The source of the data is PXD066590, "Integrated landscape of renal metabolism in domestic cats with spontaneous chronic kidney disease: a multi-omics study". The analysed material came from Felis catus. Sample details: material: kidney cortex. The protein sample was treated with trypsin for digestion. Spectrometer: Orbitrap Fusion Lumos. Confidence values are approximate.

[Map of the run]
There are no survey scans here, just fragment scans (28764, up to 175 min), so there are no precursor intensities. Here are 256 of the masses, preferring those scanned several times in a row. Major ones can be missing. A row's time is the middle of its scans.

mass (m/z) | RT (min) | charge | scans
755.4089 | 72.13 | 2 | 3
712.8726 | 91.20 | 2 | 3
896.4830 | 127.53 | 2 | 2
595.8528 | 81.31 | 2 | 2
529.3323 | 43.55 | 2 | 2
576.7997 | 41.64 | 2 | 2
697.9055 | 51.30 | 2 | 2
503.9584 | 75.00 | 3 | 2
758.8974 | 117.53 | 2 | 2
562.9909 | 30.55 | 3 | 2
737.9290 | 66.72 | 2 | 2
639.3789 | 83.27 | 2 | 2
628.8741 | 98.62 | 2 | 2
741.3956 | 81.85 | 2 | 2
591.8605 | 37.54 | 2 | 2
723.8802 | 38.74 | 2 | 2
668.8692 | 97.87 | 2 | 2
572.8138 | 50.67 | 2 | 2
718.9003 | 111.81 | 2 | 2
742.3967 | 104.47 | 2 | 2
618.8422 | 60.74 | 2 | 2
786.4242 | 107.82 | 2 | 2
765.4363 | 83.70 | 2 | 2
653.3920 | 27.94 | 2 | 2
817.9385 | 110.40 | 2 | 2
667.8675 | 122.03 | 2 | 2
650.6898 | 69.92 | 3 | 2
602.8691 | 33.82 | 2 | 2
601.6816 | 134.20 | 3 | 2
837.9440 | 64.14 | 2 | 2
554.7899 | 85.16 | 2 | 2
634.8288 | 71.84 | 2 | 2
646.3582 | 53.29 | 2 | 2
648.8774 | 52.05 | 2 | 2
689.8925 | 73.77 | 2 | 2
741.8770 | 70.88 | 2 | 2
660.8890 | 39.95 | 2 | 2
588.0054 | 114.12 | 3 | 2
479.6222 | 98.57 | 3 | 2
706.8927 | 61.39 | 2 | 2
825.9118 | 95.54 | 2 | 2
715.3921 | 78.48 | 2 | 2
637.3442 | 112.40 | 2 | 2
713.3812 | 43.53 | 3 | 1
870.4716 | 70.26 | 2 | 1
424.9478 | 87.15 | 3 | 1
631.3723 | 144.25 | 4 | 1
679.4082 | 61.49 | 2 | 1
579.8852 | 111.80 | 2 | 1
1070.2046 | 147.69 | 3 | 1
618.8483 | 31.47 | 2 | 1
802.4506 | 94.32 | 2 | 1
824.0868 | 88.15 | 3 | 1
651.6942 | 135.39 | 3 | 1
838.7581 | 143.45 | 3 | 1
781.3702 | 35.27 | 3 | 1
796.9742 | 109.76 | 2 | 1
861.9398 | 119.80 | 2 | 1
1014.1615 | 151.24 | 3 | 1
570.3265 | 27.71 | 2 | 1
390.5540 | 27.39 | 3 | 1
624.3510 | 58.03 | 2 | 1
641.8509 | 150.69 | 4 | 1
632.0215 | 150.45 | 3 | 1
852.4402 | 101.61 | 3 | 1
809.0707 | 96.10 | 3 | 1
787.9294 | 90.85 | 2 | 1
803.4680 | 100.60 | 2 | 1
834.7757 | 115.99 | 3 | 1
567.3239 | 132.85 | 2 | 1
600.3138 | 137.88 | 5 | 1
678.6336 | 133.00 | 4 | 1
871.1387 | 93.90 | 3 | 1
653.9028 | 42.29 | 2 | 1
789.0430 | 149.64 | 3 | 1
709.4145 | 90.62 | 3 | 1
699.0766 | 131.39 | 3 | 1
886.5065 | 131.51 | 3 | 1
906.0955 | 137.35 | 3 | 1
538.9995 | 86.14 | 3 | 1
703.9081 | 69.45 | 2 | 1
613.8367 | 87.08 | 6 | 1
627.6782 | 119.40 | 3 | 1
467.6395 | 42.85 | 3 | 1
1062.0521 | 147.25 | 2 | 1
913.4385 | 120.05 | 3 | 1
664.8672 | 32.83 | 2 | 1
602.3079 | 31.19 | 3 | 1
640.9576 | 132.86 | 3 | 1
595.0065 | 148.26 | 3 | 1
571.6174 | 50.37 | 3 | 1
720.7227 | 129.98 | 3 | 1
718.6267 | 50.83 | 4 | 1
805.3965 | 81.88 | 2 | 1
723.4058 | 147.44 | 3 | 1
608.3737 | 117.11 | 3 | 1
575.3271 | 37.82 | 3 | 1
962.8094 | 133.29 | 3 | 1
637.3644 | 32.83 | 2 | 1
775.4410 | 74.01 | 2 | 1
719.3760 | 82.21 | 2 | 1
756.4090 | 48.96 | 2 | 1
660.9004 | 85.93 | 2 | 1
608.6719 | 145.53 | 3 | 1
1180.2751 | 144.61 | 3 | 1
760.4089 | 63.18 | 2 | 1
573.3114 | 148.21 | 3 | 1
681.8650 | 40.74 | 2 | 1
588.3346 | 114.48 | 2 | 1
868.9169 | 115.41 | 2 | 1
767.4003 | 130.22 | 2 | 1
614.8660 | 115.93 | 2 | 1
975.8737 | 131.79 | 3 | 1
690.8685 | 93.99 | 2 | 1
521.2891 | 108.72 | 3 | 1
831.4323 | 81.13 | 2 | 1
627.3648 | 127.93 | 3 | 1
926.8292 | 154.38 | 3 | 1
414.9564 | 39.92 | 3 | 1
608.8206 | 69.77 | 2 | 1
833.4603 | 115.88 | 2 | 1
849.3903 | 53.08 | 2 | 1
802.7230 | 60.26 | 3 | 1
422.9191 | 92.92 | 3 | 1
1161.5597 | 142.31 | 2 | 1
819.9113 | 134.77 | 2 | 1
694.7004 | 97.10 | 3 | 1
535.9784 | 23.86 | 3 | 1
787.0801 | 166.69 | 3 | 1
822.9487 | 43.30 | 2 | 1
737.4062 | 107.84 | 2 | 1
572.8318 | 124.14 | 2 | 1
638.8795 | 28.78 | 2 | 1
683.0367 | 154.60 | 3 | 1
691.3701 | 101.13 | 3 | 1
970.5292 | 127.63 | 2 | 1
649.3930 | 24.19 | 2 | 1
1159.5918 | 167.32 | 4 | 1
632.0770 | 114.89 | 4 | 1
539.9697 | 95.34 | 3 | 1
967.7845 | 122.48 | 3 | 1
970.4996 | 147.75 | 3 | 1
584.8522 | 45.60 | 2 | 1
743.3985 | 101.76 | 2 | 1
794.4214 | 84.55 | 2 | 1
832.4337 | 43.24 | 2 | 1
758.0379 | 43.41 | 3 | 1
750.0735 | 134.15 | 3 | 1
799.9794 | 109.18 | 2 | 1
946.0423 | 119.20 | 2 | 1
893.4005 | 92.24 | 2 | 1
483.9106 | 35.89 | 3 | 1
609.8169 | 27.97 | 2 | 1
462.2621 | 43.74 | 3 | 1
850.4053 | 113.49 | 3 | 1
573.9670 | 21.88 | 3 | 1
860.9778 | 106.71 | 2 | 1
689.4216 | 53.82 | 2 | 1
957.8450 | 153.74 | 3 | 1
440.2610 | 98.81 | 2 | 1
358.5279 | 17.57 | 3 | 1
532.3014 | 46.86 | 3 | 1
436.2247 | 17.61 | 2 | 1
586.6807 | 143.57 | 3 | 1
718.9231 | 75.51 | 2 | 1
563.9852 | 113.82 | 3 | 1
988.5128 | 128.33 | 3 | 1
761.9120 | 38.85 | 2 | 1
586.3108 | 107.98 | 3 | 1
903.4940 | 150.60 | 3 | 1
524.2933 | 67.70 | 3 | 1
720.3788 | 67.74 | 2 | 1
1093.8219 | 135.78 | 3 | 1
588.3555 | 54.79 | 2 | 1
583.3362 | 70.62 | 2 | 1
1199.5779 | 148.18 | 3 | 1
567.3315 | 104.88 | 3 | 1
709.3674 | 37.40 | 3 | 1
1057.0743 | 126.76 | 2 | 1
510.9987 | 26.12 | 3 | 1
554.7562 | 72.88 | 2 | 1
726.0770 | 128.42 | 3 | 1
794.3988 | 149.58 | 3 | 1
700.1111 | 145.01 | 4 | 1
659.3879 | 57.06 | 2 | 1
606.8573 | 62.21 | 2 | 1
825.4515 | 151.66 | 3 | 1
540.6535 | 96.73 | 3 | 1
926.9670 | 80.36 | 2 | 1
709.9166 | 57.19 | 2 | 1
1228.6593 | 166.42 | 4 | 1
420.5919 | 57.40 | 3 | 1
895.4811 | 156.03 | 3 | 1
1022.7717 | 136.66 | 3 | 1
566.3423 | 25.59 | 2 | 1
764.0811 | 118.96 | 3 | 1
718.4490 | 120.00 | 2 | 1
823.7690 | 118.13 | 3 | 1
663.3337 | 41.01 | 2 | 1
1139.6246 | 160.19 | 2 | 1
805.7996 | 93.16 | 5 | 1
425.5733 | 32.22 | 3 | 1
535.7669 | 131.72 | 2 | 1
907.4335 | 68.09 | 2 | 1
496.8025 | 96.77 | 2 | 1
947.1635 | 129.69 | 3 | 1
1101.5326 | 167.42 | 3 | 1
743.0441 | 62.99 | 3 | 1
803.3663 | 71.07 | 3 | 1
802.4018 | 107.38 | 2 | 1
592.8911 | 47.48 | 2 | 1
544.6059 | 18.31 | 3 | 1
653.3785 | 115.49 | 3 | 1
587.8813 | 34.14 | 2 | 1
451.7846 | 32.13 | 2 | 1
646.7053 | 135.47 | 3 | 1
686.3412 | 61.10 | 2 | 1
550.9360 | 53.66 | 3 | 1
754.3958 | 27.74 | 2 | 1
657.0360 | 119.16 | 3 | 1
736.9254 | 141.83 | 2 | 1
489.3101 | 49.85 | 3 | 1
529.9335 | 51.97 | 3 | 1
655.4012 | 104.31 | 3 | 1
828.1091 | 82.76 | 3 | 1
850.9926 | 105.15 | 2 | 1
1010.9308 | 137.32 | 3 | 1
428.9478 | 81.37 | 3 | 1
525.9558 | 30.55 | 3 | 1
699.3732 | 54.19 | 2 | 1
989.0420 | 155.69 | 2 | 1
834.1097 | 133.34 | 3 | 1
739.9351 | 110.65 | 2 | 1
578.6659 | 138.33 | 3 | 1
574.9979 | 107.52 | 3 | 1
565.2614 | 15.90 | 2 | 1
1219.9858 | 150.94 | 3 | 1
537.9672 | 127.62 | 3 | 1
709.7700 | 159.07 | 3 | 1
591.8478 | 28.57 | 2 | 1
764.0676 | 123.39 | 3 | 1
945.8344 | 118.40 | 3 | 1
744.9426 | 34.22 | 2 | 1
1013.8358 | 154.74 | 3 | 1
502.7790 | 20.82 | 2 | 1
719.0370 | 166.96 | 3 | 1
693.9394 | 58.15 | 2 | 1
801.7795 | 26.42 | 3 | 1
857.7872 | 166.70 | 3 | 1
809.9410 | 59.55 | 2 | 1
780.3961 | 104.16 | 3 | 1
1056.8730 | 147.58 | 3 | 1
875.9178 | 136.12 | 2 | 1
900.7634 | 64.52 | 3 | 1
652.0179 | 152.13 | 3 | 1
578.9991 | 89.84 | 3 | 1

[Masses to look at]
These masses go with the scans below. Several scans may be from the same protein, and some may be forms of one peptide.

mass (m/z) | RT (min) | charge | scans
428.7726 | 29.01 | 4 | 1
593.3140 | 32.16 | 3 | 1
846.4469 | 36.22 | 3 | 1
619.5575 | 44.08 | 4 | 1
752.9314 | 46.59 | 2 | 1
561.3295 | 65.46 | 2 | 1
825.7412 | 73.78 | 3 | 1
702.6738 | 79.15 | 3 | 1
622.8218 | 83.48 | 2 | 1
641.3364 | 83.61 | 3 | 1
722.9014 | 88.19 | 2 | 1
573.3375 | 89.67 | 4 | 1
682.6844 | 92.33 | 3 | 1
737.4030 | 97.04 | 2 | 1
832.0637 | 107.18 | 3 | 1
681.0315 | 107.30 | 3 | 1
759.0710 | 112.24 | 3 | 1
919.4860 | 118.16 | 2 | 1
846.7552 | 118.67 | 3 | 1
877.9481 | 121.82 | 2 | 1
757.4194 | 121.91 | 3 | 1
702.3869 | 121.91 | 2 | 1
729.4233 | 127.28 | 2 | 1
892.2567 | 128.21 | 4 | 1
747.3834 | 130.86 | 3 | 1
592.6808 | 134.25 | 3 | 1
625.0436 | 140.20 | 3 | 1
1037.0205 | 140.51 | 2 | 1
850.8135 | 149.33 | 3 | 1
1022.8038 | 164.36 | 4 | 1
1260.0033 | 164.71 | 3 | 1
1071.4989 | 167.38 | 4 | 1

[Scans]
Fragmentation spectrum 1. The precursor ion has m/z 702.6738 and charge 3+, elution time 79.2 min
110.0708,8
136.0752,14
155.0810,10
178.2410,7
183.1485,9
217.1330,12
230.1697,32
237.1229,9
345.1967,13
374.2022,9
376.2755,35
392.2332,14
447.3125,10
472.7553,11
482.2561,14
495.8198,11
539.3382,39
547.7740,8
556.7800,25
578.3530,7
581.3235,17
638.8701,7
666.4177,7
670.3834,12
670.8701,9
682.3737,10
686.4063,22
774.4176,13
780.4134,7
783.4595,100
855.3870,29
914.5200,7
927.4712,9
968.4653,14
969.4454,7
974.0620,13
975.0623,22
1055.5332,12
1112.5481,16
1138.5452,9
Peak identities:
136.0752,Y immonium
230.1697,tag ion
376.2755,y1
447.3125,y2
578.3530,y3
780.4134,y5
855.3870,b5
968.4653,b6
1138.5452,y8
Likeliest peptide: [TMT6plex]-C[Carbamidomethyl]TSYNIPC[Carbamidomethyl]TSDMAK[TMT6plex]
Conf.: highly likely, 90%
From: SEC24 homolog C, COPII coat complex component (SEC24C, A0ABI7ZV11)
Probably mixed in: [TMT6plex]-DHVTTGSQGPLPFYK[TMT6plex], charge 3, m/z 702.39; its peaks: b2 482.2561, y2 539.3382, b3 581.3235, b4 682.3737, y3 686.4063, y4 783.4595, b7 927.4712, b8 1055.5332, b9 1112.5481

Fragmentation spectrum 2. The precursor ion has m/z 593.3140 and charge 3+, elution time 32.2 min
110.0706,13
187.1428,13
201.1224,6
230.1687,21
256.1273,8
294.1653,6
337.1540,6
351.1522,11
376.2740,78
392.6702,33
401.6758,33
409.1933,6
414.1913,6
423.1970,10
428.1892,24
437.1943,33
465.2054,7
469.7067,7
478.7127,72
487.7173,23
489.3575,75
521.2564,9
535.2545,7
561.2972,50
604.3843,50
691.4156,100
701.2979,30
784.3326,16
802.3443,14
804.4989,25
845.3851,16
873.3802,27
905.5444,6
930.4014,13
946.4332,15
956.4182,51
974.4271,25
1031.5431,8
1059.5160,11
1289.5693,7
Peak identities:
110.0706,H immonium
201.1224,internal LS
230.1687,tag ion
294.1653,b2
351.1522,b5^2
376.2740,y1
392.6702,b6-H2O^2
401.6758,b6^2
409.1933,b3
428.1892,b7-H2O^2
437.1943,b7^2
478.7127,b8-H2O^2
487.7173,b8^2
489.3575,y2
535.2545,b9-H2O^2
604.3843,y3
691.4156,y4
701.2979,b5
784.3326,b6-H2O
802.3443,b6
804.4989,y5
845.3851,a7
873.3802,b7
905.5444,y6
946.4332,a8
956.4182,b8-H2O
974.4271,b8
1289.5693,b11
Likeliest peptide: HRDYETATLSDIK[TMT6plex]
Conf.: almost certain, 99%
From: Actinin alpha 4 (ACTN4, A0ABI8AA22)

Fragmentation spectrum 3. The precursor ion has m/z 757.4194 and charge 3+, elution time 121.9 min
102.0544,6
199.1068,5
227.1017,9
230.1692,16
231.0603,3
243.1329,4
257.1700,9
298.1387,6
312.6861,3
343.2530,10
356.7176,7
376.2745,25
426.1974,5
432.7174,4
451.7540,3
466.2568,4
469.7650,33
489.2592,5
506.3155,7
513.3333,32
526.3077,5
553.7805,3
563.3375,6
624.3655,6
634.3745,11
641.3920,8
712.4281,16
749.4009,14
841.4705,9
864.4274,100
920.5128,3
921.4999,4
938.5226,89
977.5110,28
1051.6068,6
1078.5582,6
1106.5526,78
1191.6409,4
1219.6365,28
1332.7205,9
Peak identities:
102.0544,E immonium
199.1068,internal PE-CO
227.1017,internal PE
230.1692,tag ion
231.0603,internal DD
243.1329,internal IE
257.1700,y2^2
298.1387,internal PEA
312.6861,y3-NH3^2
343.2530,b1
356.7176,y4^2
376.2745,y1
426.1974,internal PEAQ
469.7650,y6^2
506.3155,b2
513.3333,y2
526.3077,y7^2
563.3375,b3
624.3655,y3-NH3
634.3745,b4
641.3920,y3
712.4281,y4
749.4009,b5
841.4705,y5
864.4274,b6
920.5128,y6-H2O
921.4999,y6-NH3
938.5226,y6
977.5110,b7
1051.6068,y7
1078.5582,a8
1106.5526,b8
1191.6409,a9
1219.6365,b9
1332.7205,b10
Likeliest peptide: [TMT6plex]-IYGADDIELLPEAQHK[TMT6plex]
Conf.: almost certain, 99%
From: C-1-tetrahydrofolate synthase, cytoplasmic (MTHFD1, A0ABI8A560)

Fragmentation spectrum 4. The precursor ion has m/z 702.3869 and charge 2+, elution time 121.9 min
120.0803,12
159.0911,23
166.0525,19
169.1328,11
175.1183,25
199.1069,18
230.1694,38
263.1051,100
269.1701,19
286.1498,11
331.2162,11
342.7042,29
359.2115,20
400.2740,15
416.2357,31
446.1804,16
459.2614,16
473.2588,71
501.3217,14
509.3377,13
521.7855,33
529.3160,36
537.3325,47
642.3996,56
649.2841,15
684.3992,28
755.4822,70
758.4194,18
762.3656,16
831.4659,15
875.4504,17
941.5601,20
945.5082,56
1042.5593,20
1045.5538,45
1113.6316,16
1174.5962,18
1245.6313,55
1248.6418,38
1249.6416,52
Peak identities:
159.0911,W immonium
175.1183,y1
230.1694,tag ion
286.1498,y2-NH3
331.2162,a1
359.2115,b1
416.2357,b2
446.1804,y3-NH3
501.3217,a3
529.3160,b3
642.3996,b4
649.2841,y4
755.4822,b5
762.3656,y5
875.4504,y6
941.5601,b6
1045.5538,y8
Likeliest peptide: [TMT6plex]-EGLLLWC[Carbamidomethyl]QR
Conf.: almost certain, 99%
From: Actinin alpha 4 (ACTN4, A0ABI8AA22)

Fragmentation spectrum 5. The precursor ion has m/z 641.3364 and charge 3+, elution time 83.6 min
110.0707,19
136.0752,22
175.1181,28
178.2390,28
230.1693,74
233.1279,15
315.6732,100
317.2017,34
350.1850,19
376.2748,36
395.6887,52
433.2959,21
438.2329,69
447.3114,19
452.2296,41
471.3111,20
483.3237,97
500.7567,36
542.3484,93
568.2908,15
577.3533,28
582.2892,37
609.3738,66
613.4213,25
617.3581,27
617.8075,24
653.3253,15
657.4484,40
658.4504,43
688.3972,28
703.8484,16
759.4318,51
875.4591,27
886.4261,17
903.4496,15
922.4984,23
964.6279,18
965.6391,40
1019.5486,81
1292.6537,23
Peak identities:
136.0752,Y immonium
175.1181,y1
230.1693,tag ion
315.6732,b3^2
395.6887,b4^2
452.2296,b5^2
500.7567,b6^2
582.2892,b7^2
617.3581,y5
617.8075,b8^2
653.3253,b9^2
688.3972,y6
703.8484,b10^2
759.4318,y7
875.4591,a5
886.4261,b5-NH3
903.4496,b5
922.4984,y8
1019.5486,y9
1292.6537,y11
Likeliest peptide: [TMT6plex]-REDC[Carbamidomethyl]LPYAATVLER
Conf.: almost certain, 99%
From: Tubulin-specific chaperone D (TBCD, A0ABI7WK70)

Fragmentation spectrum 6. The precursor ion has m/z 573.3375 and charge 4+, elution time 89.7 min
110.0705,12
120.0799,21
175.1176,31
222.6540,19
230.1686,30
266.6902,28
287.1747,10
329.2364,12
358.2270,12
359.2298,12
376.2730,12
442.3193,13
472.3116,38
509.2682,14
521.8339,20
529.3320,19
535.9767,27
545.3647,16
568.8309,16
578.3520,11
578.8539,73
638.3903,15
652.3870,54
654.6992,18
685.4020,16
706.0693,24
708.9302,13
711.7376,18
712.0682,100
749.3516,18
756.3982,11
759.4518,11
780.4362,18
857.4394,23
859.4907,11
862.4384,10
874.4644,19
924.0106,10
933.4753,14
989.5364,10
Peak identities:
120.0799,F immonium
175.1176,y1
222.6540,y3^2
230.1686,tag ion
287.1747,y4^2
329.2364,b1
442.3193,b2
521.8339,b6^2
535.9767,y11^3
568.8309,precursor-H2O^4
578.8539,b7^2
652.3870,b8^2
654.6992,y15^3
685.4020,b5
706.0693,b15^3
708.9302,b9^2
756.3982,y6-NH3
759.4518,b10^2
857.4394,y7-NH3
859.4907,b12^2
874.4644,y7
924.0106,b13^2
Likeliest peptide: [TMT6plex]-VLAGDK[TMT6plex]NFITAEELRR
Conf.: almost certain, 99%
From: Actinin alpha 4 (ACTN4, A0ABI8AA22)

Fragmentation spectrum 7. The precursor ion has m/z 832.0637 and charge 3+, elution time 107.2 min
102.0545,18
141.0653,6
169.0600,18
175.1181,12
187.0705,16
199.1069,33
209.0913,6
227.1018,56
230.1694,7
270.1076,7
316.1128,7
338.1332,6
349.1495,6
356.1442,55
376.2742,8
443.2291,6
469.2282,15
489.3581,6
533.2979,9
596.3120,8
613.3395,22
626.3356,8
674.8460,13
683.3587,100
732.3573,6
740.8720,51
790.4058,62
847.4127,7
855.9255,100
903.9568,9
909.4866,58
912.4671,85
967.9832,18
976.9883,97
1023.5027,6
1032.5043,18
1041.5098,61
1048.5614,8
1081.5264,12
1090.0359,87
Peak identities:
102.0545,a1
169.0600,b2-H2O
175.1181,y1
187.0705,b2
199.1069,internal EP-CO
209.0913,internal EP-H2O
227.1018,internal EP
316.1128,b3
338.1332,internal EPE-H2O
356.1442,internal EPE
469.2282,internal PEEL
533.2979,y9^2
596.3120,y5-NH3
613.3395,y5
626.3356,y10^2
674.8460,y11-NH3^2
683.3587,y11^2
732.3573,y12-NH3^2
740.8720,y12^2
790.4058,y13^2
847.4127,y14-NH3^2
855.9255,y14^2
903.9568,y15-NH3^2
909.4866,y8
912.4671,y15^2
967.9832,y16-H2O^2
976.9883,y16^2
1032.5043,y17-H2O^2
1041.5098,y17^2
1048.5614,y9-NH3
1081.5264,y18-NH3^2
1090.0359,y18^2
Likeliest peptide: EGEPEELMVDNWRPAQPLNNR
Conf.: almost certain, 99%
From: Carbonic anhydrase (CA2, A0ABI7XXV4)

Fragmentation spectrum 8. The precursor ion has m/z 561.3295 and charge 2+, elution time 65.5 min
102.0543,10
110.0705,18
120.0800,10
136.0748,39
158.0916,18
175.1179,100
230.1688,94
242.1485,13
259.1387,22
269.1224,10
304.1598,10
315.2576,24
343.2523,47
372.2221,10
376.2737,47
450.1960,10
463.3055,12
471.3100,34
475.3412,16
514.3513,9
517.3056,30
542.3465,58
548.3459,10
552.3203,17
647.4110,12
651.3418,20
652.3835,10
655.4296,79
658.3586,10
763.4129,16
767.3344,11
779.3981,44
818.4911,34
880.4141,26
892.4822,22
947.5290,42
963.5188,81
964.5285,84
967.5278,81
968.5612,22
Peak identities:
102.0543,E immonium
136.0748,Y immonium
158.0916,y1-NH3
175.1179,y1
230.1688,tag ion
304.1598,y2
315.2576,a1
343.2523,b1
450.1960,y3-NH3
471.3100,b2
514.3513,a3
542.3465,b3
552.3203,precursor-H2O^2
651.3418,y5
655.4296,b4
779.3981,y6
818.4911,b5
947.5290,b6
Likeliest peptide: [TMT6plex]-LQALYER
Conf.: almost certain, 99%
From: L-2-hydroxyglutarate dehydrogenase, mitochondrial (L2HGDH, A0ABI7WK43)

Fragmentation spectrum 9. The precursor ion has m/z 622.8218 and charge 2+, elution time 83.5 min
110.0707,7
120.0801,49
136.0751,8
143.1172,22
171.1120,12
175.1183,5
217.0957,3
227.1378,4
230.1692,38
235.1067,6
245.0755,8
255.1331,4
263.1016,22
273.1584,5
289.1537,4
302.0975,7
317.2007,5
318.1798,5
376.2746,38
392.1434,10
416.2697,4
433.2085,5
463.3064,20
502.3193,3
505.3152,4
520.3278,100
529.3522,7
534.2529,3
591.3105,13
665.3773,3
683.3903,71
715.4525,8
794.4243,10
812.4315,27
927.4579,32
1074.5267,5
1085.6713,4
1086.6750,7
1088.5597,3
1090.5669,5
Peak identities:
120.0801,F immonium
136.0751,Y immonium
143.1172,a2
171.1120,b2
230.1692,tag ion
235.1067,internal FD-CO
245.0755,internal DE
263.1016,internal FD
318.1798,b3
376.2746,y1
392.1434,internal FDE
433.2085,b4
463.3064,y2
502.3193,y3-H2O
520.3278,y3
665.3773,y4-H2O
683.3903,y4
794.4243,y5-H2O
812.4315,y5
927.4579,y6
1074.5267,y7
Likeliest peptide: GLFDEYGSK[TMT6plex]
Conf.: almost certain, 99%
From: Histidine kinase/HSP90-like ATPase domain-containing protein (HSP90B1, A0ABI7Y6V5)

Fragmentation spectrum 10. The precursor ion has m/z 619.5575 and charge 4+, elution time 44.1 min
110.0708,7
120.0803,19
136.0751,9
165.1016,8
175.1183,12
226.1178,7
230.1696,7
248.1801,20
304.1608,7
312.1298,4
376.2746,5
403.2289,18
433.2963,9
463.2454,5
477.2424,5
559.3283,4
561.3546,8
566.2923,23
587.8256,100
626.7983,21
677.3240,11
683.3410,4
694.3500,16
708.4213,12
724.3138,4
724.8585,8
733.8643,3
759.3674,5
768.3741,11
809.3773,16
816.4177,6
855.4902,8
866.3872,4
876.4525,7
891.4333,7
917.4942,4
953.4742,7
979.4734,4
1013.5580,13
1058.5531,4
Peak identities:
110.0708,H immonium
120.0803,F immonium
136.0751,Y immonium
175.1183,y1
230.1696,tag ion
304.1608,y2
312.1298,internal SSH
403.2289,y3
477.2424,b6^2
566.2923,y4
626.7983,b9^2
677.3240,y5-NH3
683.3410,b10^2
694.3500,y5
724.8585,b11-H2O^2
733.8643,b11^2
768.3741,b12-H2O^2
809.3773,y6
816.4177,b5
891.4333,b14^2
953.4742,b6
Likeliest peptide: [TMT6plex]-FQSSHHPSDITSLDQYVER
Conf.: almost certain, 99%
From: Histidine kinase/HSP90-like ATPase domain-containing protein (HSP90B1, A0ABI7Y6V5)

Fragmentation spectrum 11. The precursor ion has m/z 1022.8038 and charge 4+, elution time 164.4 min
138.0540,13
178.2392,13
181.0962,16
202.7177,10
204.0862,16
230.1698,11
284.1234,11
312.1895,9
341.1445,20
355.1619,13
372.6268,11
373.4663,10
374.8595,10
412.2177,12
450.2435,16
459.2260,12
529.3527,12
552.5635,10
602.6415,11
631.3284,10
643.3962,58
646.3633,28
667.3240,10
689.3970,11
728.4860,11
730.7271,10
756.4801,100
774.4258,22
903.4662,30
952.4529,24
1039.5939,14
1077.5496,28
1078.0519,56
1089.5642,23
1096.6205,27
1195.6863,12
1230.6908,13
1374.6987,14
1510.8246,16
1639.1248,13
Peak identities:
230.1698,tag ion
284.1234,internal PAD
312.1895,internal PTL
341.1445,internal PADG
355.1619,internal EQP
450.2435,y3
529.3527,b3
643.3962,b4
646.3633,y5
728.4860,a5
756.4801,b5
774.4258,y6
903.4662,y7
1039.5939,b8
1077.5496,y20^2
1078.0519,y20^2+i
1089.5642,y9
1096.6205,b9
1195.6863,b10
1374.6987,y12
1510.8246,b13
Likeliest peptide: [TMT6plex]-SLVNIPADGVTVDPTLLPPAC[Carbamidomethyl]LGALGDLSVEQPVQFR
Conf.: highly likely, 90%
From: LPS responsive beige-like anchor protein (LRBA, A0ABI7YHW0)

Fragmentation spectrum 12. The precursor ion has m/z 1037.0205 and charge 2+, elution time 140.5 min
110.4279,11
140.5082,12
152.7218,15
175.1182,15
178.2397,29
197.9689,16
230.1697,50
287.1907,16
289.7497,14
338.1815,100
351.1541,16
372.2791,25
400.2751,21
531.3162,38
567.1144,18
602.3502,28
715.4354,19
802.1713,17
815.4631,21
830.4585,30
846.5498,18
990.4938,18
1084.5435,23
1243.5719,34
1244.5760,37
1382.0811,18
Peak identities:
175.1182,y1
230.1697,tag ion
287.1907,b1
338.1815,y2
372.2791,a2
400.2751,b2
531.3162,b3
602.3502,b4
715.4354,b5
830.4585,b6
990.4938,b7
1243.5719,y10
1244.5760,y10+i
Likeliest peptide: [TMT6plex]-GLMAIDC[Carbamidomethyl]PYTGIVDYR
Conf.: almost certain, 99%
From: L-2-hydroxyglutarate dehydrogenase, mitochondrial (L2HGDH, A0ABI7WK43)

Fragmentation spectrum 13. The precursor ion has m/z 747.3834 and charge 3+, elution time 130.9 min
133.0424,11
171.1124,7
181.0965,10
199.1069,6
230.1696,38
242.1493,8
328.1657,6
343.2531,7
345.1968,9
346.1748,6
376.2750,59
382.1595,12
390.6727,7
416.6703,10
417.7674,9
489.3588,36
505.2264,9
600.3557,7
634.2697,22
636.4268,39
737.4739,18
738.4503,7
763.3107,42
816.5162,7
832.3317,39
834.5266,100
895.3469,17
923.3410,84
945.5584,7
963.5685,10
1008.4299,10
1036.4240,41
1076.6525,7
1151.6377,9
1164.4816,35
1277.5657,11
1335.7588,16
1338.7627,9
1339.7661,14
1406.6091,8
Peak identities:
133.0424,C(cam) immonium
171.1124,internal PT-CO
181.0965,internal PT-H2O
199.1069,internal PT
230.1696,tag ion
242.1493,internal IQ
328.1657,internal PTF-H2O
345.1968,b1
346.1748,internal PTF
376.2750,y1
417.7674,y5^2
489.3588,y2
505.2264,b2
634.2697,b3
636.4268,y3
737.4739,y4
763.3107,b4
816.5162,y5-H2O
834.5266,y5
895.3469,a5
923.3410,b5
945.5584,y6-H2O
963.5685,y6
1008.4299,a6
1036.4240,b6
1076.6525,y7
1164.4816,b7
1277.5657,b8
1406.6091,b9
Likeliest peptide: [TMT6plex]-DC[Carbamidomethyl]EEC[Carbamidomethyl]IQLEPTFIK[TMT6plex]
Conf.: almost certain, 99%
From: Stress-induced-phosphoprotein 1 (STIP1, A0ABI8AM07)

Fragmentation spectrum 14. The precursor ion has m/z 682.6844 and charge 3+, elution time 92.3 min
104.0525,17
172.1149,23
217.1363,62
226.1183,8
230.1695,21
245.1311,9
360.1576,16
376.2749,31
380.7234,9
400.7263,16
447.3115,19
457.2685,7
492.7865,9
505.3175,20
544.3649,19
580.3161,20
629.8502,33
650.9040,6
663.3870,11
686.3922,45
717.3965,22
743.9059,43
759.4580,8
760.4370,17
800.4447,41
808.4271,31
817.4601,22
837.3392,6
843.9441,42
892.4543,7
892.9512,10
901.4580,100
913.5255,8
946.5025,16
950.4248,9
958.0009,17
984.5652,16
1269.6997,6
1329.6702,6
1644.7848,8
Peak identities:
104.0525,M immonium
217.1363,a2
230.1695,tag ion
245.1311,b2
360.1576,b3
376.2749,y1
505.3175,y2
580.3161,y8^2
629.8502,y9^2
686.3922,y10^2
717.3965,y4
743.9059,y11^2
808.4271,y12^2
843.9441,y13^2
892.4543,y14-H2O^2
892.9512,y14-NH3^2
901.4580,y14^2
958.0009,y15^2
Likeliest peptide: MLDAEDIVNTARPDEK[TMT6plex]
Conf.: almost certain, 99%
From: Actinin alpha 4 (ACTN4, A0ABI8AA22)

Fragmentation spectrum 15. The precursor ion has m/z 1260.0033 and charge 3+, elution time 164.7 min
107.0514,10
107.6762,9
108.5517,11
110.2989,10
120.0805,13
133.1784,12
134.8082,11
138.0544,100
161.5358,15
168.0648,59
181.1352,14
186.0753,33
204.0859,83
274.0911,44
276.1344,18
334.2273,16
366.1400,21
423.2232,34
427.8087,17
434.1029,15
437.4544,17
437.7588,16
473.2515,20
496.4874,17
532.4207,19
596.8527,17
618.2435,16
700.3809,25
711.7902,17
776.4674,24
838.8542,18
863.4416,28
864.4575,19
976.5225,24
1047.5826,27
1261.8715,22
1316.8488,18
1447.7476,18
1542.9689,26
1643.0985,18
Peak identities:
120.0805,F immonium
700.3809,b4
776.4674,y5
863.4416,b5
976.5225,b6
Likeliest peptide: [TMT6plex]-NINEYLAVADDPPLDIQFNPSGYLLLASEK[TMT6plex]
Conf.: about even, 60%
Other contenders: anything else (about even, 40%)
From: FAD-dependent oxidoreductase domain-containing protein 1 (FOXRED1, A0ABI7YWZ9), if the peptide is right

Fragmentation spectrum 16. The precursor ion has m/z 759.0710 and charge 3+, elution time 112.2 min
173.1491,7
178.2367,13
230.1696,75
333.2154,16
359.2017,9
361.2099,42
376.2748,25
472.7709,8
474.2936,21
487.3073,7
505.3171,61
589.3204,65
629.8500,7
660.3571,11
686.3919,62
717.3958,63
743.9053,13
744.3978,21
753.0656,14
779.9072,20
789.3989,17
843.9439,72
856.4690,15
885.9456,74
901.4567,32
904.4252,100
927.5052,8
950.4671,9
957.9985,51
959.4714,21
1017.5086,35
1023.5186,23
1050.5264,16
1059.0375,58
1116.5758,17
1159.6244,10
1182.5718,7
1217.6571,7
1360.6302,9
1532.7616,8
Compared with scan 14, the neutral mass is about 229.16 Da heavier. Recurring here: that scan's y2, y4, y9^2, y10^2, y11^2, y13^2, y14^2 and y15^2. Moved by the same mass: that scan's b2 to 474.2936, b3 to 589.3204.
Peak identities:
230.1696,tag ion
333.2154,a1
359.2017,y4^2
361.2099,b1
376.2748,y1
472.7709,y6^2
474.2936,b2
487.3073,y2-H2O
505.3171,y2
589.3204,b3
629.8500,y9^2
660.3571,b4
686.3919,y10^2
717.3958,y4
743.9053,y11^2
753.0656,precursor-H2O^3
779.9072,b12^2
789.3989,b5
843.9439,y13^2
856.4690,y5-NH3
885.9456,b14^2
901.4567,y14^2
904.4252,b6
927.5052,y6-NH3
950.4671,b15^2
957.9985,y15^2
1017.5086,b7
1116.5758,b8
1159.6244,y8
Likeliest peptide: [TMT6plex]-MLDAEDIVNTARPDEK[TMT6plex]
Conf.: almost certain, 99%
From: Actinin alpha 4 (ACTN4, A0ABI8AA22)

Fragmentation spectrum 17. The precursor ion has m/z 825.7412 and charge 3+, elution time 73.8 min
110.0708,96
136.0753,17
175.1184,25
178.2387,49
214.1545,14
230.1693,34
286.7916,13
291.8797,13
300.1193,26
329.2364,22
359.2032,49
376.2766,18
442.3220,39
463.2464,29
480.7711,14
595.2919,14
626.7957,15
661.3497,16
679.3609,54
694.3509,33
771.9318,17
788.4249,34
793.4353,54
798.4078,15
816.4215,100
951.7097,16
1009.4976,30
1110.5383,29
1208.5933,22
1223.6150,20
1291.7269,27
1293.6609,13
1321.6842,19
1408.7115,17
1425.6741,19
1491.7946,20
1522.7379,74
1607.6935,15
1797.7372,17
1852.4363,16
Same neutral mass as scan 10, in a different charge state, but 30 min later. The peaks in common include scan 10's b5, b9^2, y1 and y5.
Peak identities:
110.0708,H immonium
136.0753,Y immonium
175.1184,y1
230.1693,tag ion
300.1193,internal PSD
626.7957,b9^2
661.3497,b4-H2O
679.3609,b4
694.3509,y5
788.4249,a5
798.4078,b5-H2O
816.4215,b5
1009.4976,y8
1110.5383,y9
1223.6150,y10
1425.6741,y12
1522.7379,y13
Likeliest peptide: [TMT6plex]-FQSSHHPSDITSLDQYVER
Conf.: almost certain, 99%
From: Histidine kinase/HSP90-like ATPase domain-containing protein (HSP90B1, A0ABI7Y6V5)

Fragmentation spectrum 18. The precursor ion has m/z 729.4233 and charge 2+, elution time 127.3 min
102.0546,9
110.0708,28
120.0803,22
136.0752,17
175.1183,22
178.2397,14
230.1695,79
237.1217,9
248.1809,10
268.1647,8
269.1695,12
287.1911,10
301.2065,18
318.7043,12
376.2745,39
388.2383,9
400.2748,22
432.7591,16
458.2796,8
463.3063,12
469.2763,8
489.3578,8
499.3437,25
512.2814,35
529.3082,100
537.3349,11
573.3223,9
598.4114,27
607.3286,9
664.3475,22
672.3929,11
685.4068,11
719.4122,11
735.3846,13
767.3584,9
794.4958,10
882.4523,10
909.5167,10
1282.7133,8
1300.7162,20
Peak identities:
120.0803,F immonium
230.1695,tag ion
301.2065,b1
376.2745,y1
463.3063,y2
664.3475,b4
735.3846,b5
794.4958,y5
882.4523,b6
909.5167,y6
Likeliest peptide: [TMT6plex]-AFTDAFLSK[TMT6plex]
Conf.: almost certain, 99%
From: ADP-ribosyl cyclase/cyclic ADP-ribose hydrolase 1 (CD38, A0ABI7YHT3)

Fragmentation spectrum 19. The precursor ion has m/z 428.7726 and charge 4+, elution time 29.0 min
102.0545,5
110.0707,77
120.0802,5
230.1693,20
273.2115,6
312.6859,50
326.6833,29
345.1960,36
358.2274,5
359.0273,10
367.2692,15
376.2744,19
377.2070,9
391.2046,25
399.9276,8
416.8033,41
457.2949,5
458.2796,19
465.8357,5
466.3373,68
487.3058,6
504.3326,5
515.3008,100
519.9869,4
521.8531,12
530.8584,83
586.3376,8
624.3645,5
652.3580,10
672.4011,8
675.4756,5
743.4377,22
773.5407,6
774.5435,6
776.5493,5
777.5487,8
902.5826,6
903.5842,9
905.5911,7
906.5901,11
Peak identities:
102.0545,E immonium
110.0707,H immonium
230.1693,tag ion
326.6833,b4^2
345.1960,b1
367.2692,y2^2
376.2744,y1
391.2046,b5^2
399.9276,y6^3
416.8033,y3^2
458.2796,b2
466.3373,y4^2
487.3058,a3
515.3008,b3
521.8531,y5-H2O^2
530.8584,y5^2
624.3645,a4
652.3580,b4
Likeliest peptide: [TMT6plex]-DIGHEVVK[TMT6plex]K[TMT6plex]
Conf.: almost certain, 99%
From: Hydroxysteroid 17-beta dehydrogenase 4 (HSD17B4, A0ABI7YJV5)

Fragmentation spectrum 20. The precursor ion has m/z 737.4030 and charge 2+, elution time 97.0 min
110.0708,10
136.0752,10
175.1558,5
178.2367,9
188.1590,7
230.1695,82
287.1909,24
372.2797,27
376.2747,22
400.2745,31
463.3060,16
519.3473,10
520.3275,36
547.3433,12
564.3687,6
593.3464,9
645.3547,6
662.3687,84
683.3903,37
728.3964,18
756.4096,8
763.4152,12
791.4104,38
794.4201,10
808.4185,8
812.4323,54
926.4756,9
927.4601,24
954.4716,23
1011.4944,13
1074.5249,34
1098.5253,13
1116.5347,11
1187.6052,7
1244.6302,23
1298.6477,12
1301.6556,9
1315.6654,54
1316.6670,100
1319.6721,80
Against scan 9, this peptide measures about 229.16 Da heavier. Recurring here: that scan's y1, y2, y3, y4, y5, y6 and y7. Shifted by that mass: scan 9's b2 to 400.2745, b3 to 547.3433, b4 to 662.3687.
Peak identities:
136.0752,Y immonium
230.1695,tag ion
287.1909,b1
372.2797,a2
376.2747,y1
400.2745,b2
463.3060,y2
519.3473,a3
520.3275,y3
547.3433,b3
662.3687,b4
683.3903,y4
728.3964,precursor-H2O^2
763.4152,a5
791.4104,b5
794.4201,y5-H2O
812.4323,y5
926.4756,a6
927.4601,y6
954.4716,b6
1011.4944,b7
1074.5249,y7
1098.5253,b8
1187.6052,y8
Likeliest peptide: [TMT6plex]-GLFDEYGSK[TMT6plex]
Conf.: almost certain, 99%
From: Histidine kinase/HSP90-like ATPase domain-containing protein (HSP90B1, A0ABI7Y6V5)

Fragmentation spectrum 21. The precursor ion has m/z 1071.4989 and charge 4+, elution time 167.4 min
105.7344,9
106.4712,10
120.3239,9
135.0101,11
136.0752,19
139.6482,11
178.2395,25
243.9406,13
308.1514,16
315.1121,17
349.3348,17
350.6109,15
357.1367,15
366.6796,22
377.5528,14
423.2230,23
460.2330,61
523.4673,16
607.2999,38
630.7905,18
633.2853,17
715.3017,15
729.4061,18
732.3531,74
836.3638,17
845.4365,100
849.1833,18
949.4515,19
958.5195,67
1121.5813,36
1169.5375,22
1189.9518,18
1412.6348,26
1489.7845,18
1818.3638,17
Peak identities:
136.0752,Y immonium
460.2330,y4
607.2999,y5
633.2853,b4
732.3531,b5
836.3638,y7
845.4365,b6
949.4515,y8
958.5195,b7
1121.5813,b8
1169.5375,y10
Likeliest peptide: [TMT6plex]-DC[Carbamidomethyl]AGVILYSAEC[Carbamidomethyl]ATQVALDGIQC[Carbamidomethyl]FGANGYINDFPMGR
Conf.: highly likely, 90%
From: Isovaleryl-CoA dehydrogenase, mitochondrial (IVD, A0ABI7Y7Z3)

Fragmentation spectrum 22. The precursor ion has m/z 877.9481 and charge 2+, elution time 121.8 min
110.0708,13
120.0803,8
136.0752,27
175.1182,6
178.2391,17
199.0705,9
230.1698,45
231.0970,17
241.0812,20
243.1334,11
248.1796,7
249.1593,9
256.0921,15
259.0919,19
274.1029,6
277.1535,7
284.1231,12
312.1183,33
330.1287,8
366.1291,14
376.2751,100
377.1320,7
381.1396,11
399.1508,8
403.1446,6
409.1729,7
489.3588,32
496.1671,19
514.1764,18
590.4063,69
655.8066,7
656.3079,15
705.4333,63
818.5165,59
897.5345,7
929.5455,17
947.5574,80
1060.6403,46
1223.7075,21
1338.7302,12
Peak identities:
136.0752,Y immonium
230.1698,tag ion
231.0970,a2
241.0812,b2-H2O
243.1334,internal LE
249.1593,internal YL-CO
256.0921,internal ASD-H2O
259.0919,b2
274.1029,internal ASD
277.1535,internal YL
312.1183,b3-H2O
330.1287,b3
366.1291,internal SDY
376.2751,y1
399.1508,b4-H2O
403.1446,internal EASD
489.3588,y2
514.1764,b5-H2O
590.4063,y3
705.4333,y4
818.5165,y5
929.5455,y6-H2O
947.5574,y6
1060.6403,y7
1223.7075,y8
1338.7302,y9
Likeliest peptide: EEASDYLELDTIK[TMT6plex]
Conf.: almost certain, 99%
From: Histidine kinase/HSP90-like ATPase domain-containing protein (HSP90B1, A0ABI7Y6V5)

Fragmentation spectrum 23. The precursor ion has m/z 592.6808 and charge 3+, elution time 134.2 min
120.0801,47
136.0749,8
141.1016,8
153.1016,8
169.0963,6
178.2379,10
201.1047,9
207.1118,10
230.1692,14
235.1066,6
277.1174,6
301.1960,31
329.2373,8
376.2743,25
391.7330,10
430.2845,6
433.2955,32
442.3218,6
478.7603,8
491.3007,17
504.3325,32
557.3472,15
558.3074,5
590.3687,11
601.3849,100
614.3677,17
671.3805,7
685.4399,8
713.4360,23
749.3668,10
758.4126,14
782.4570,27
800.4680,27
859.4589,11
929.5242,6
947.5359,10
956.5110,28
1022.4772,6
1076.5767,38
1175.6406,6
Peak identities:
120.0801,F immonium
141.1016,internal PA-CO
169.0963,internal PA
207.1118,internal SF-CO
230.1692,tag ion
235.1066,internal SF
277.1174,internal FE
301.1960,y4^2
329.2373,b1
376.2743,y1
433.2955,y2
442.3218,b2
504.3325,y3
557.3472,b3
601.3849,y4
614.3677,b4
685.4399,a5
713.4360,b5
782.4570,b6-H2O
800.4680,b6
929.5242,b7-H2O
947.5359,b7
1076.5767,b8
1175.6406,b9
Likeliest peptide: [TMT6plex]-VLDGVSFEVPAGK[TMT6plex]
Conf.: almost certain, 99%
From: Iron-sulfur clusters transporter ABCB7, mitochondrial (ABCB7, A0ABI7VSJ8)

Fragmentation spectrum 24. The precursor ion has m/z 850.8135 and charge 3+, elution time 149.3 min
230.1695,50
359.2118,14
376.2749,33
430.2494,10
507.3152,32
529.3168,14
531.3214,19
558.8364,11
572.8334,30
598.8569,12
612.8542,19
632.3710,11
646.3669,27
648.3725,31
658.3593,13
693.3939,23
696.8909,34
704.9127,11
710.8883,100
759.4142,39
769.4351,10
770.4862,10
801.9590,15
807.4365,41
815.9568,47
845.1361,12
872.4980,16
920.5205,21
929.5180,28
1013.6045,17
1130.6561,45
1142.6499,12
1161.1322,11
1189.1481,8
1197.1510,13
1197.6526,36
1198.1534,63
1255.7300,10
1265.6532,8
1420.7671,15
Peak identities:
230.1695,tag ion
359.2118,b1
376.2749,y1
430.2494,b2
507.3152,y2
529.3168,b3
572.8334,b6^2
646.3669,b7^2
658.3593,b4
693.3939,y3
710.8883,b8^2
759.4142,b9^2
807.4365,y4
815.9568,b10^2
845.1361,precursor-NH3^3
872.4980,b11^2
920.5205,y5
929.5180,b12^2
1130.6561,y7
1420.7671,b8
Likeliest peptide: [TMT6plex]-EAVEK[TMT6plex]EFEPLLNWMK[TMT6plex]
Conf.: almost certain, 99%
From: Histidine kinase/HSP90-like ATPase domain-containing protein (HSP90B1, A0ABI7Y6V5)

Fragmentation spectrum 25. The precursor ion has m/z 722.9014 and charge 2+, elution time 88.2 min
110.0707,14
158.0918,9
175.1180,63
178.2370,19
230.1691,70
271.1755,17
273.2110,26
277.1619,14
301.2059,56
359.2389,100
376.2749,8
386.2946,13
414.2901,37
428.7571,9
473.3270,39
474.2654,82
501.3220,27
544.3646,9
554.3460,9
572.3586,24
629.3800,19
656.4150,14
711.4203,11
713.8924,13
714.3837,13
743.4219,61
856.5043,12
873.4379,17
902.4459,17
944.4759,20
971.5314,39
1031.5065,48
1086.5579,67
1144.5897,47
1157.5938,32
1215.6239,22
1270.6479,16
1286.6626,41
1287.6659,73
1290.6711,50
Peak identities:
158.0918,y1-NH3
175.1180,y1
230.1691,tag ion
271.1755,y2-NH3
273.2110,a1
301.2059,b1
359.2389,y3
386.2946,a2
414.2901,b2
473.3270,a3
474.2654,y4
501.3220,b3
544.3646,a4
554.3460,b4-H2O
572.3586,b4
629.3800,b5
713.8924,precursor-H2O^2
714.3837,precursor-NH3^2
743.4219,b6
856.5043,b7
873.4379,y8
944.4759,y9
971.5314,b8
1031.5065,y10
1086.5579,b9
1144.5897,y11
1157.5938,b10
Likeliest peptide: [TMT6plex]-ALSAGNIDDALR
Conf.: almost certain, 99%
From: Stress-induced-phosphoprotein 1 (STIP1, A0ABI8AM07)

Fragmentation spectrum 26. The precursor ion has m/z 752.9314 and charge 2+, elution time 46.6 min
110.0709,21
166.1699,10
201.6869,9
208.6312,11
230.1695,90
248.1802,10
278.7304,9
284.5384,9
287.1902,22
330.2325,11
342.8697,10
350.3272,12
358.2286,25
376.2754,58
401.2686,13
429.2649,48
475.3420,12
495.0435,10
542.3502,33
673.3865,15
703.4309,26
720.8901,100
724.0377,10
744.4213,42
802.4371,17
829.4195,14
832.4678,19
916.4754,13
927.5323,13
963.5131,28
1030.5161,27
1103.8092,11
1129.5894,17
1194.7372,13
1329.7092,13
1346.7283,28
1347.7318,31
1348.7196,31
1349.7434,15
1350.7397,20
Peak identities:
230.1695,tag ion
287.1902,b1
330.2325,a2
358.2286,b2
376.2754,y1
401.2686,a3
429.2649,b3
475.3420,y2
542.3502,b4
673.3865,b5
703.4309,y4
744.4213,precursor-NH3^2
802.4371,b6
832.4678,y5
916.4754,b7
963.5131,y6
1030.5161,b8
1129.5894,b9
Likeliest peptide: [TMT6plex]-GAAIMENNVK[TMT6plex]
Conf.: almost certain, 99%
From: FAD-dependent oxidoreductase domain-containing protein 1 (FOXRED1, A0ABI7YWZ9)

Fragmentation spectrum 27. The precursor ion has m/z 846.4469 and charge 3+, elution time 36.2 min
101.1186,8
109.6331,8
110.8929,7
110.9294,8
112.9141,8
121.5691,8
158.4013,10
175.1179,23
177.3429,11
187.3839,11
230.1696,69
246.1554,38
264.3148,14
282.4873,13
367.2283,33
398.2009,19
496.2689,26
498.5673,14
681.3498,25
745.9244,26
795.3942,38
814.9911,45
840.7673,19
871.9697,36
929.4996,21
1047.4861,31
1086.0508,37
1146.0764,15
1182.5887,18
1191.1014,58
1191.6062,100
Peak identities:
175.1179,y1
230.1696,tag ion
246.1554,y2
367.2283,b1
398.2009,b5^2
496.2689,b2
681.3498,b4
745.9244,b9^2
795.3942,b5
840.7673,precursor-NH3^3
871.9697,y13^2
1047.4861,y9
1086.0508,y17^2
Likeliest peptide: [TMT6plex]-HEANNPQLK[TMT6plex]EGLQNMEAR
Conf.: highly likely, 90%
From: Stress-induced-phosphoprotein 1 (STIP1, A0ABI8AM07)

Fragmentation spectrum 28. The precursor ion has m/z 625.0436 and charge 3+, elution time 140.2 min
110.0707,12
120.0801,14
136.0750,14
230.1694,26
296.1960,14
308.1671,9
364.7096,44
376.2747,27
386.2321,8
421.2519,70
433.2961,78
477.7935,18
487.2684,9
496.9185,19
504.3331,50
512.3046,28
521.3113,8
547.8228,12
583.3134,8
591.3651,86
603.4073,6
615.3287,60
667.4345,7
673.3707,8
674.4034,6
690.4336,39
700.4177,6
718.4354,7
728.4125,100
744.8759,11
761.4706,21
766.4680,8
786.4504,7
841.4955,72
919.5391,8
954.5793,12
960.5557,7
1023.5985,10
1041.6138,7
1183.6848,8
Peak identities:
230.1694,tag ion
376.2747,y1
433.2961,y2
487.2684,b3
504.3331,y3
591.3651,y4
615.3287,b4
690.4336,y5
700.4177,a5
728.4125,b5
761.4706,y6
841.4955,b6
919.5391,y8
954.5793,b7
1023.5985,b8-H2O
1041.6138,b8
1183.6848,b10
Likeliest peptide: [TMT6plex]-GAEQLLLSAAVSAGK[TMT6plex]
Conf.: almost certain, 99%
From: Chitinase-3-like protein 1 (CHI3L1, A0ABI7XJW8)

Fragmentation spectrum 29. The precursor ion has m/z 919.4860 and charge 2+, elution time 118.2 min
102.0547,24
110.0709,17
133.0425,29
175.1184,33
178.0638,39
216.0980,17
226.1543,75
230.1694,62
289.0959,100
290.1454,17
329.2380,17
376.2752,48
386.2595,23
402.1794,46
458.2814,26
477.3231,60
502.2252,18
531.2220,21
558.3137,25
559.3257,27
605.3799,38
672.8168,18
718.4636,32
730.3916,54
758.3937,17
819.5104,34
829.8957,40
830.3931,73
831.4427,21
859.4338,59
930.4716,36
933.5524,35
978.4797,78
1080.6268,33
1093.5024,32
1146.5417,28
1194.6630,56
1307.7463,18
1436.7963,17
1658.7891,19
Peak identities:
102.0547,E immonium
133.0425,a1
216.0980,internal NT
230.1694,tag ion
289.0959,b2
376.2752,y1
402.1794,b3
477.3231,y2
531.2220,b4
605.3799,y3
718.4636,y4
819.5104,y5
933.5524,y6
1080.6268,y7
1194.6630,y8
1307.7463,y9
1436.7963,y10
Likeliest peptide: C[Carbamidomethyl]QLEINFNTLQTK[TMT6plex]
Conf.: almost certain, 99%
From: Actinin alpha 4 (ACTN4, A0ABI8AA22)

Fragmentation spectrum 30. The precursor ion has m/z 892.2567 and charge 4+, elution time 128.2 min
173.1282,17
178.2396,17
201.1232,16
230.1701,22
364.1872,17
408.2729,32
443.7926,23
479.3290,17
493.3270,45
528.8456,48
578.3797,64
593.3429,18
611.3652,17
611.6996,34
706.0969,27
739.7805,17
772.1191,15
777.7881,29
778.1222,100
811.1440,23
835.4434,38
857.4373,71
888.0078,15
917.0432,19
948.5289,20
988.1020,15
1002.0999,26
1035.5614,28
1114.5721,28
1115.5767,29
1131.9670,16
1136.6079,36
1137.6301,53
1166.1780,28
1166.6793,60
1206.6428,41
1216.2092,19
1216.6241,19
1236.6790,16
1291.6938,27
Peak identities:
230.1701,tag ion
408.2729,b3^2
443.7926,b4^2
493.3270,b5^2
528.8456,b6^2
578.3797,b7^2
593.3429,y5
611.3652,b13^3
611.6996,b13^3+i
777.7881,b18^3
835.4434,y7
888.0078,precursor-NH3^4
948.5289,y8
1035.5614,y9
1136.6079,y10
1166.1780,b18^2
1166.6793,b18^2+i
Likeliest peptide: [TMT6plex]-VK[TMT6plex]EAVAVPNRPPDAVLTDVTSLNQAALYR
Conf.: highly likely, 90%
From: Hydroxysteroid 17-beta dehydrogenase 4 (HSD17B4, A0ABI7YJV5)

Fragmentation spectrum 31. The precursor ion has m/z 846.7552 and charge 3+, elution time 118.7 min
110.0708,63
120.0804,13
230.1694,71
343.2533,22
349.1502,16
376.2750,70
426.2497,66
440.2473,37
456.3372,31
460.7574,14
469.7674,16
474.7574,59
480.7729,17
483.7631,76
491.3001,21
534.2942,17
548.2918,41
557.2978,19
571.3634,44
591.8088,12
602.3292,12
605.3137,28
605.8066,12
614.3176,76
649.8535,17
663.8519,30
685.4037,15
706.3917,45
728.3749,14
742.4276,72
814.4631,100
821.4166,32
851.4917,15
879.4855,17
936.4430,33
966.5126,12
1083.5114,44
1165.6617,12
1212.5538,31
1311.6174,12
Peak identities:
110.0708,H immonium
120.0804,F immonium
230.1694,tag ion
343.2533,b1
349.1502,internal SFN
376.2750,y1
440.2473,b6^2
456.3372,b2
474.7574,b7-H2O^2
483.7631,b7^2
491.3001,y2
548.2918,b8-H2O^2
557.2978,b8^2
571.3634,b3
602.3292,y3-NH3
605.3137,b9-H2O^2
605.8066,b9-NH3^2
614.3176,b9^2
663.8519,b10^2
685.4037,b4
706.3917,y4
728.3749,b11^2
742.4276,b5
821.4166,y5
851.4917,a6
879.4855,b6
936.4430,y6
966.5126,b7
1083.5114,y7
1212.5538,y8
1311.6174,y9
Likeliest peptide: [TMT6plex]-IIN[Deamidated]NGHSFNVEFDDSQDK[TMT6plex]
Conf.: highly likely, 90%
Other contenders: [TMT6plex]-IINN[Deamidated]GHSFNVEFDDSQDK[TMT6plex] (less likely, 5%)
Too few site-determining ions to place the modification firmly.
From: Carbonic anhydrase (CA2, A0ABI7XXV4)

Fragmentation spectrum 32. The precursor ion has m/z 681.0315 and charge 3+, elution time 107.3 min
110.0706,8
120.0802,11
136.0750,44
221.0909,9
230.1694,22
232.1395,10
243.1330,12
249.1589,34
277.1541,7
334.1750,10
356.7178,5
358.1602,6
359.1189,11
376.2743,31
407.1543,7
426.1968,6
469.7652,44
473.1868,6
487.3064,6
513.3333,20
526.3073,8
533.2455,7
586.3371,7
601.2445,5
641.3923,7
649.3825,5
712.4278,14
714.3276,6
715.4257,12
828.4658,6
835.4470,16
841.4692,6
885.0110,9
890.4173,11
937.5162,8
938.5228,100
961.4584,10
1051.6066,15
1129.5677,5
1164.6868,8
Compared with scan 3, this peptide measures about 229.16 Da lighter. The peaks in common include scan 3's y3, y4, y4^2, y5, y6, y6^2, y7 and y7^2. Moved by the same mass: scan 3's b2 to 277.1541, b3 to 334.1750.
Peak identities:
110.0706,H immonium
136.0750,Y immonium
221.0909,internal YG
230.1694,tag ion
243.1330,internal IE
249.1589,a2
277.1541,b2
334.1750,b3
356.7178,y4^2
358.1602,internal DIE
359.1189,internal GADD
376.2743,y1
407.1543,internal YGAD
426.1968,internal PEAQ
469.7652,y6^2
473.1868,internal DDIE
513.3333,y2
526.3073,y7^2
641.3923,y3
712.4278,y4
841.4692,y5
938.5228,y6
1051.6066,y7
1164.6868,y8
Likeliest peptide: IYGADDIELLPEAQHK[TMT6plex]
Conf.: almost certain, 99%
From: C-1-tetrahydrofolate synthase, cytoplasmic (MTHFD1, A0ABI8A560)

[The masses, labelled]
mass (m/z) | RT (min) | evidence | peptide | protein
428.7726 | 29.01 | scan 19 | [TMT6plex]-DIGHEVVK[TMT6plex]K[TMT6plex] | HSD17B4
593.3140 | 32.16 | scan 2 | HRDYETATLSDIK[TMT6plex] | ACTN4
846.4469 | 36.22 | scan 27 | [TMT6plex]-HEANNPQLK[TMT6plex]EGLQNMEAR | STIP1
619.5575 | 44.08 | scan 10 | [TMT6plex]-FQSSHHPSDITSLDQYVER | HSP90B1
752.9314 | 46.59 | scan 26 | [TMT6plex]-GAAIMENNVK[TMT6plex] | FOXRED1
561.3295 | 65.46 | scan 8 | [TMT6plex]-LQALYER | L2HGDH
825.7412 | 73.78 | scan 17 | [TMT6plex]-FQSSHHPSDITSLDQYVER | HSP90B1
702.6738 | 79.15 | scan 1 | [TMT6plex]-C[Carbamidomethyl]TSYNIPC[Carbamidomethyl]TSDMAK[TMT6plex] | SEC24C
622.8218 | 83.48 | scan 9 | GLFDEYGSK[TMT6plex] | HSP90B1
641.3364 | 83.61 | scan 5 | [TMT6plex]-REDC[Carbamidomethyl]LPYAATVLER | TBCD
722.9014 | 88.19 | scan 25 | [TMT6plex]-ALSAGNIDDALR | STIP1
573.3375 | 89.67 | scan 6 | [TMT6plex]-VLAGDK[TMT6plex]NFITAEELRR | ACTN4
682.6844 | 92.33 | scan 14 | MLDAEDIVNTARPDEK[TMT6plex] | ACTN4
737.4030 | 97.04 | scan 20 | [TMT6plex]-GLFDEYGSK[TMT6plex] | HSP90B1
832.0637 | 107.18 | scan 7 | EGEPEELMVDNWRPAQPLNNR | CA2
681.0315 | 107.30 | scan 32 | IYGADDIELLPEAQHK[TMT6plex] | MTHFD1
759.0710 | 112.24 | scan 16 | [TMT6plex]-MLDAEDIVNTARPDEK[TMT6plex] | ACTN4
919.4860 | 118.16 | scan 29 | C[Carbamidomethyl]QLEINFNTLQTK[TMT6plex] | ACTN4
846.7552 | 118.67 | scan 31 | [TMT6plex]-IIN[Deamidated]NGHSFNVEFDDSQDK[TMT6plex] (site uncertain) | CA2
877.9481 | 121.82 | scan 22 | EEASDYLELDTIK[TMT6plex] | HSP90B1
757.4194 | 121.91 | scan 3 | [TMT6plex]-IYGADDIELLPEAQHK[TMT6plex] | MTHFD1
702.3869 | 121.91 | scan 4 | [TMT6plex]-EGLLLWC[Carbamidomethyl]QR | ACTN4
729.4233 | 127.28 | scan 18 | [TMT6plex]-AFTDAFLSK[TMT6plex] | CD38
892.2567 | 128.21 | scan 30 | [TMT6plex]-VK[TMT6plex]EAVAVPNRPPDAVLTDVTSLNQAALYR | HSD17B4
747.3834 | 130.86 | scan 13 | [TMT6plex]-DC[Carbamidomethyl]EEC[Carbamidomethyl]IQLEPTFIK[TMT6plex] | STIP1
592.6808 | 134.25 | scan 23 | [TMT6plex]-VLDGVSFEVPAGK[TMT6plex] | ABCB7
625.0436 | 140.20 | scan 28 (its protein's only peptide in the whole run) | [TMT6plex]-GAEQLLLSAAVSAGK[TMT6plex] | CHI3L1 (rests on one peptide)
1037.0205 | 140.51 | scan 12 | [TMT6plex]-GLMAIDC[Carbamidomethyl]PYTGIVDYR | L2HGDH
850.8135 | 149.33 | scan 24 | [TMT6plex]-EAVEK[TMT6plex]EFEPLLNWMK[TMT6plex] | HSP90B1
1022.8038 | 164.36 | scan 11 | [TMT6plex]-SLVNIPADGVTVDPTLLPPAC[Carbamidomethyl]LGALGDLSVEQPVQFR | LRBA
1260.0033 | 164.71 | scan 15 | [TMT6plex]-NINEYLAVADDPPLDIQFNPSGYLLLASEK[TMT6plex] (uncertain) | FOXRED1, if the peptide is right
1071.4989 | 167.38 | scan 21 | [TMT6plex]-DC[Carbamidomethyl]AGVILYSAEC[Carbamidomethyl]ATQVALDGIQC[Carbamidomethyl]FGANGYINDFPMGR | IVD

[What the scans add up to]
- Scans 2, 4, 6, 14, 16 and 29: 5 peptides of Actinin alpha 4 (ACTN4, A0ABI8AA22). These scans cover residues 280-288, 353-368, 464-476, 551-563 and 967-982 of its 1078 residues.
- Scans 7 and 31: 2 peptides of Carbonic anhydrase (CA2, A0ABI7XXV4). These scans cover residues 59-76 and 233-253 of its 260 residues.
- Scans 8 and 12: 2 peptides of L-2-hydroxyglutarate dehydrogenase, mitochondrial (L2HGDH, A0ABI7WK43). These scans cover residues 155-161 and 187-202 of its 469 residues.
- Scans 9, 10, 17, 20, 22 and 24: 4 peptides of Histidine kinase/HSP90-like ATPase domain-containing protein (HSP90B1, A0ABI7Y6V5). These scans cover residues 169-181, 312-320, 428-446 and 525-539 of its 720 residues.
- Scans 13, 25 and 27: 3 peptides of Stress-induced-phosphoprotein 1 (STIP1, A0ABI8AM07). These scans cover residues 14-25, 101-118 and 416-429 of its 630 residues.
- Scans 19 and 30: 2 peptides of Hydroxysteroid 17-beta dehydrogenase 4 (HSD17B4, A0ABI7YJV5). These scans cover residues 479-507 and 638-646 of its 737 residues.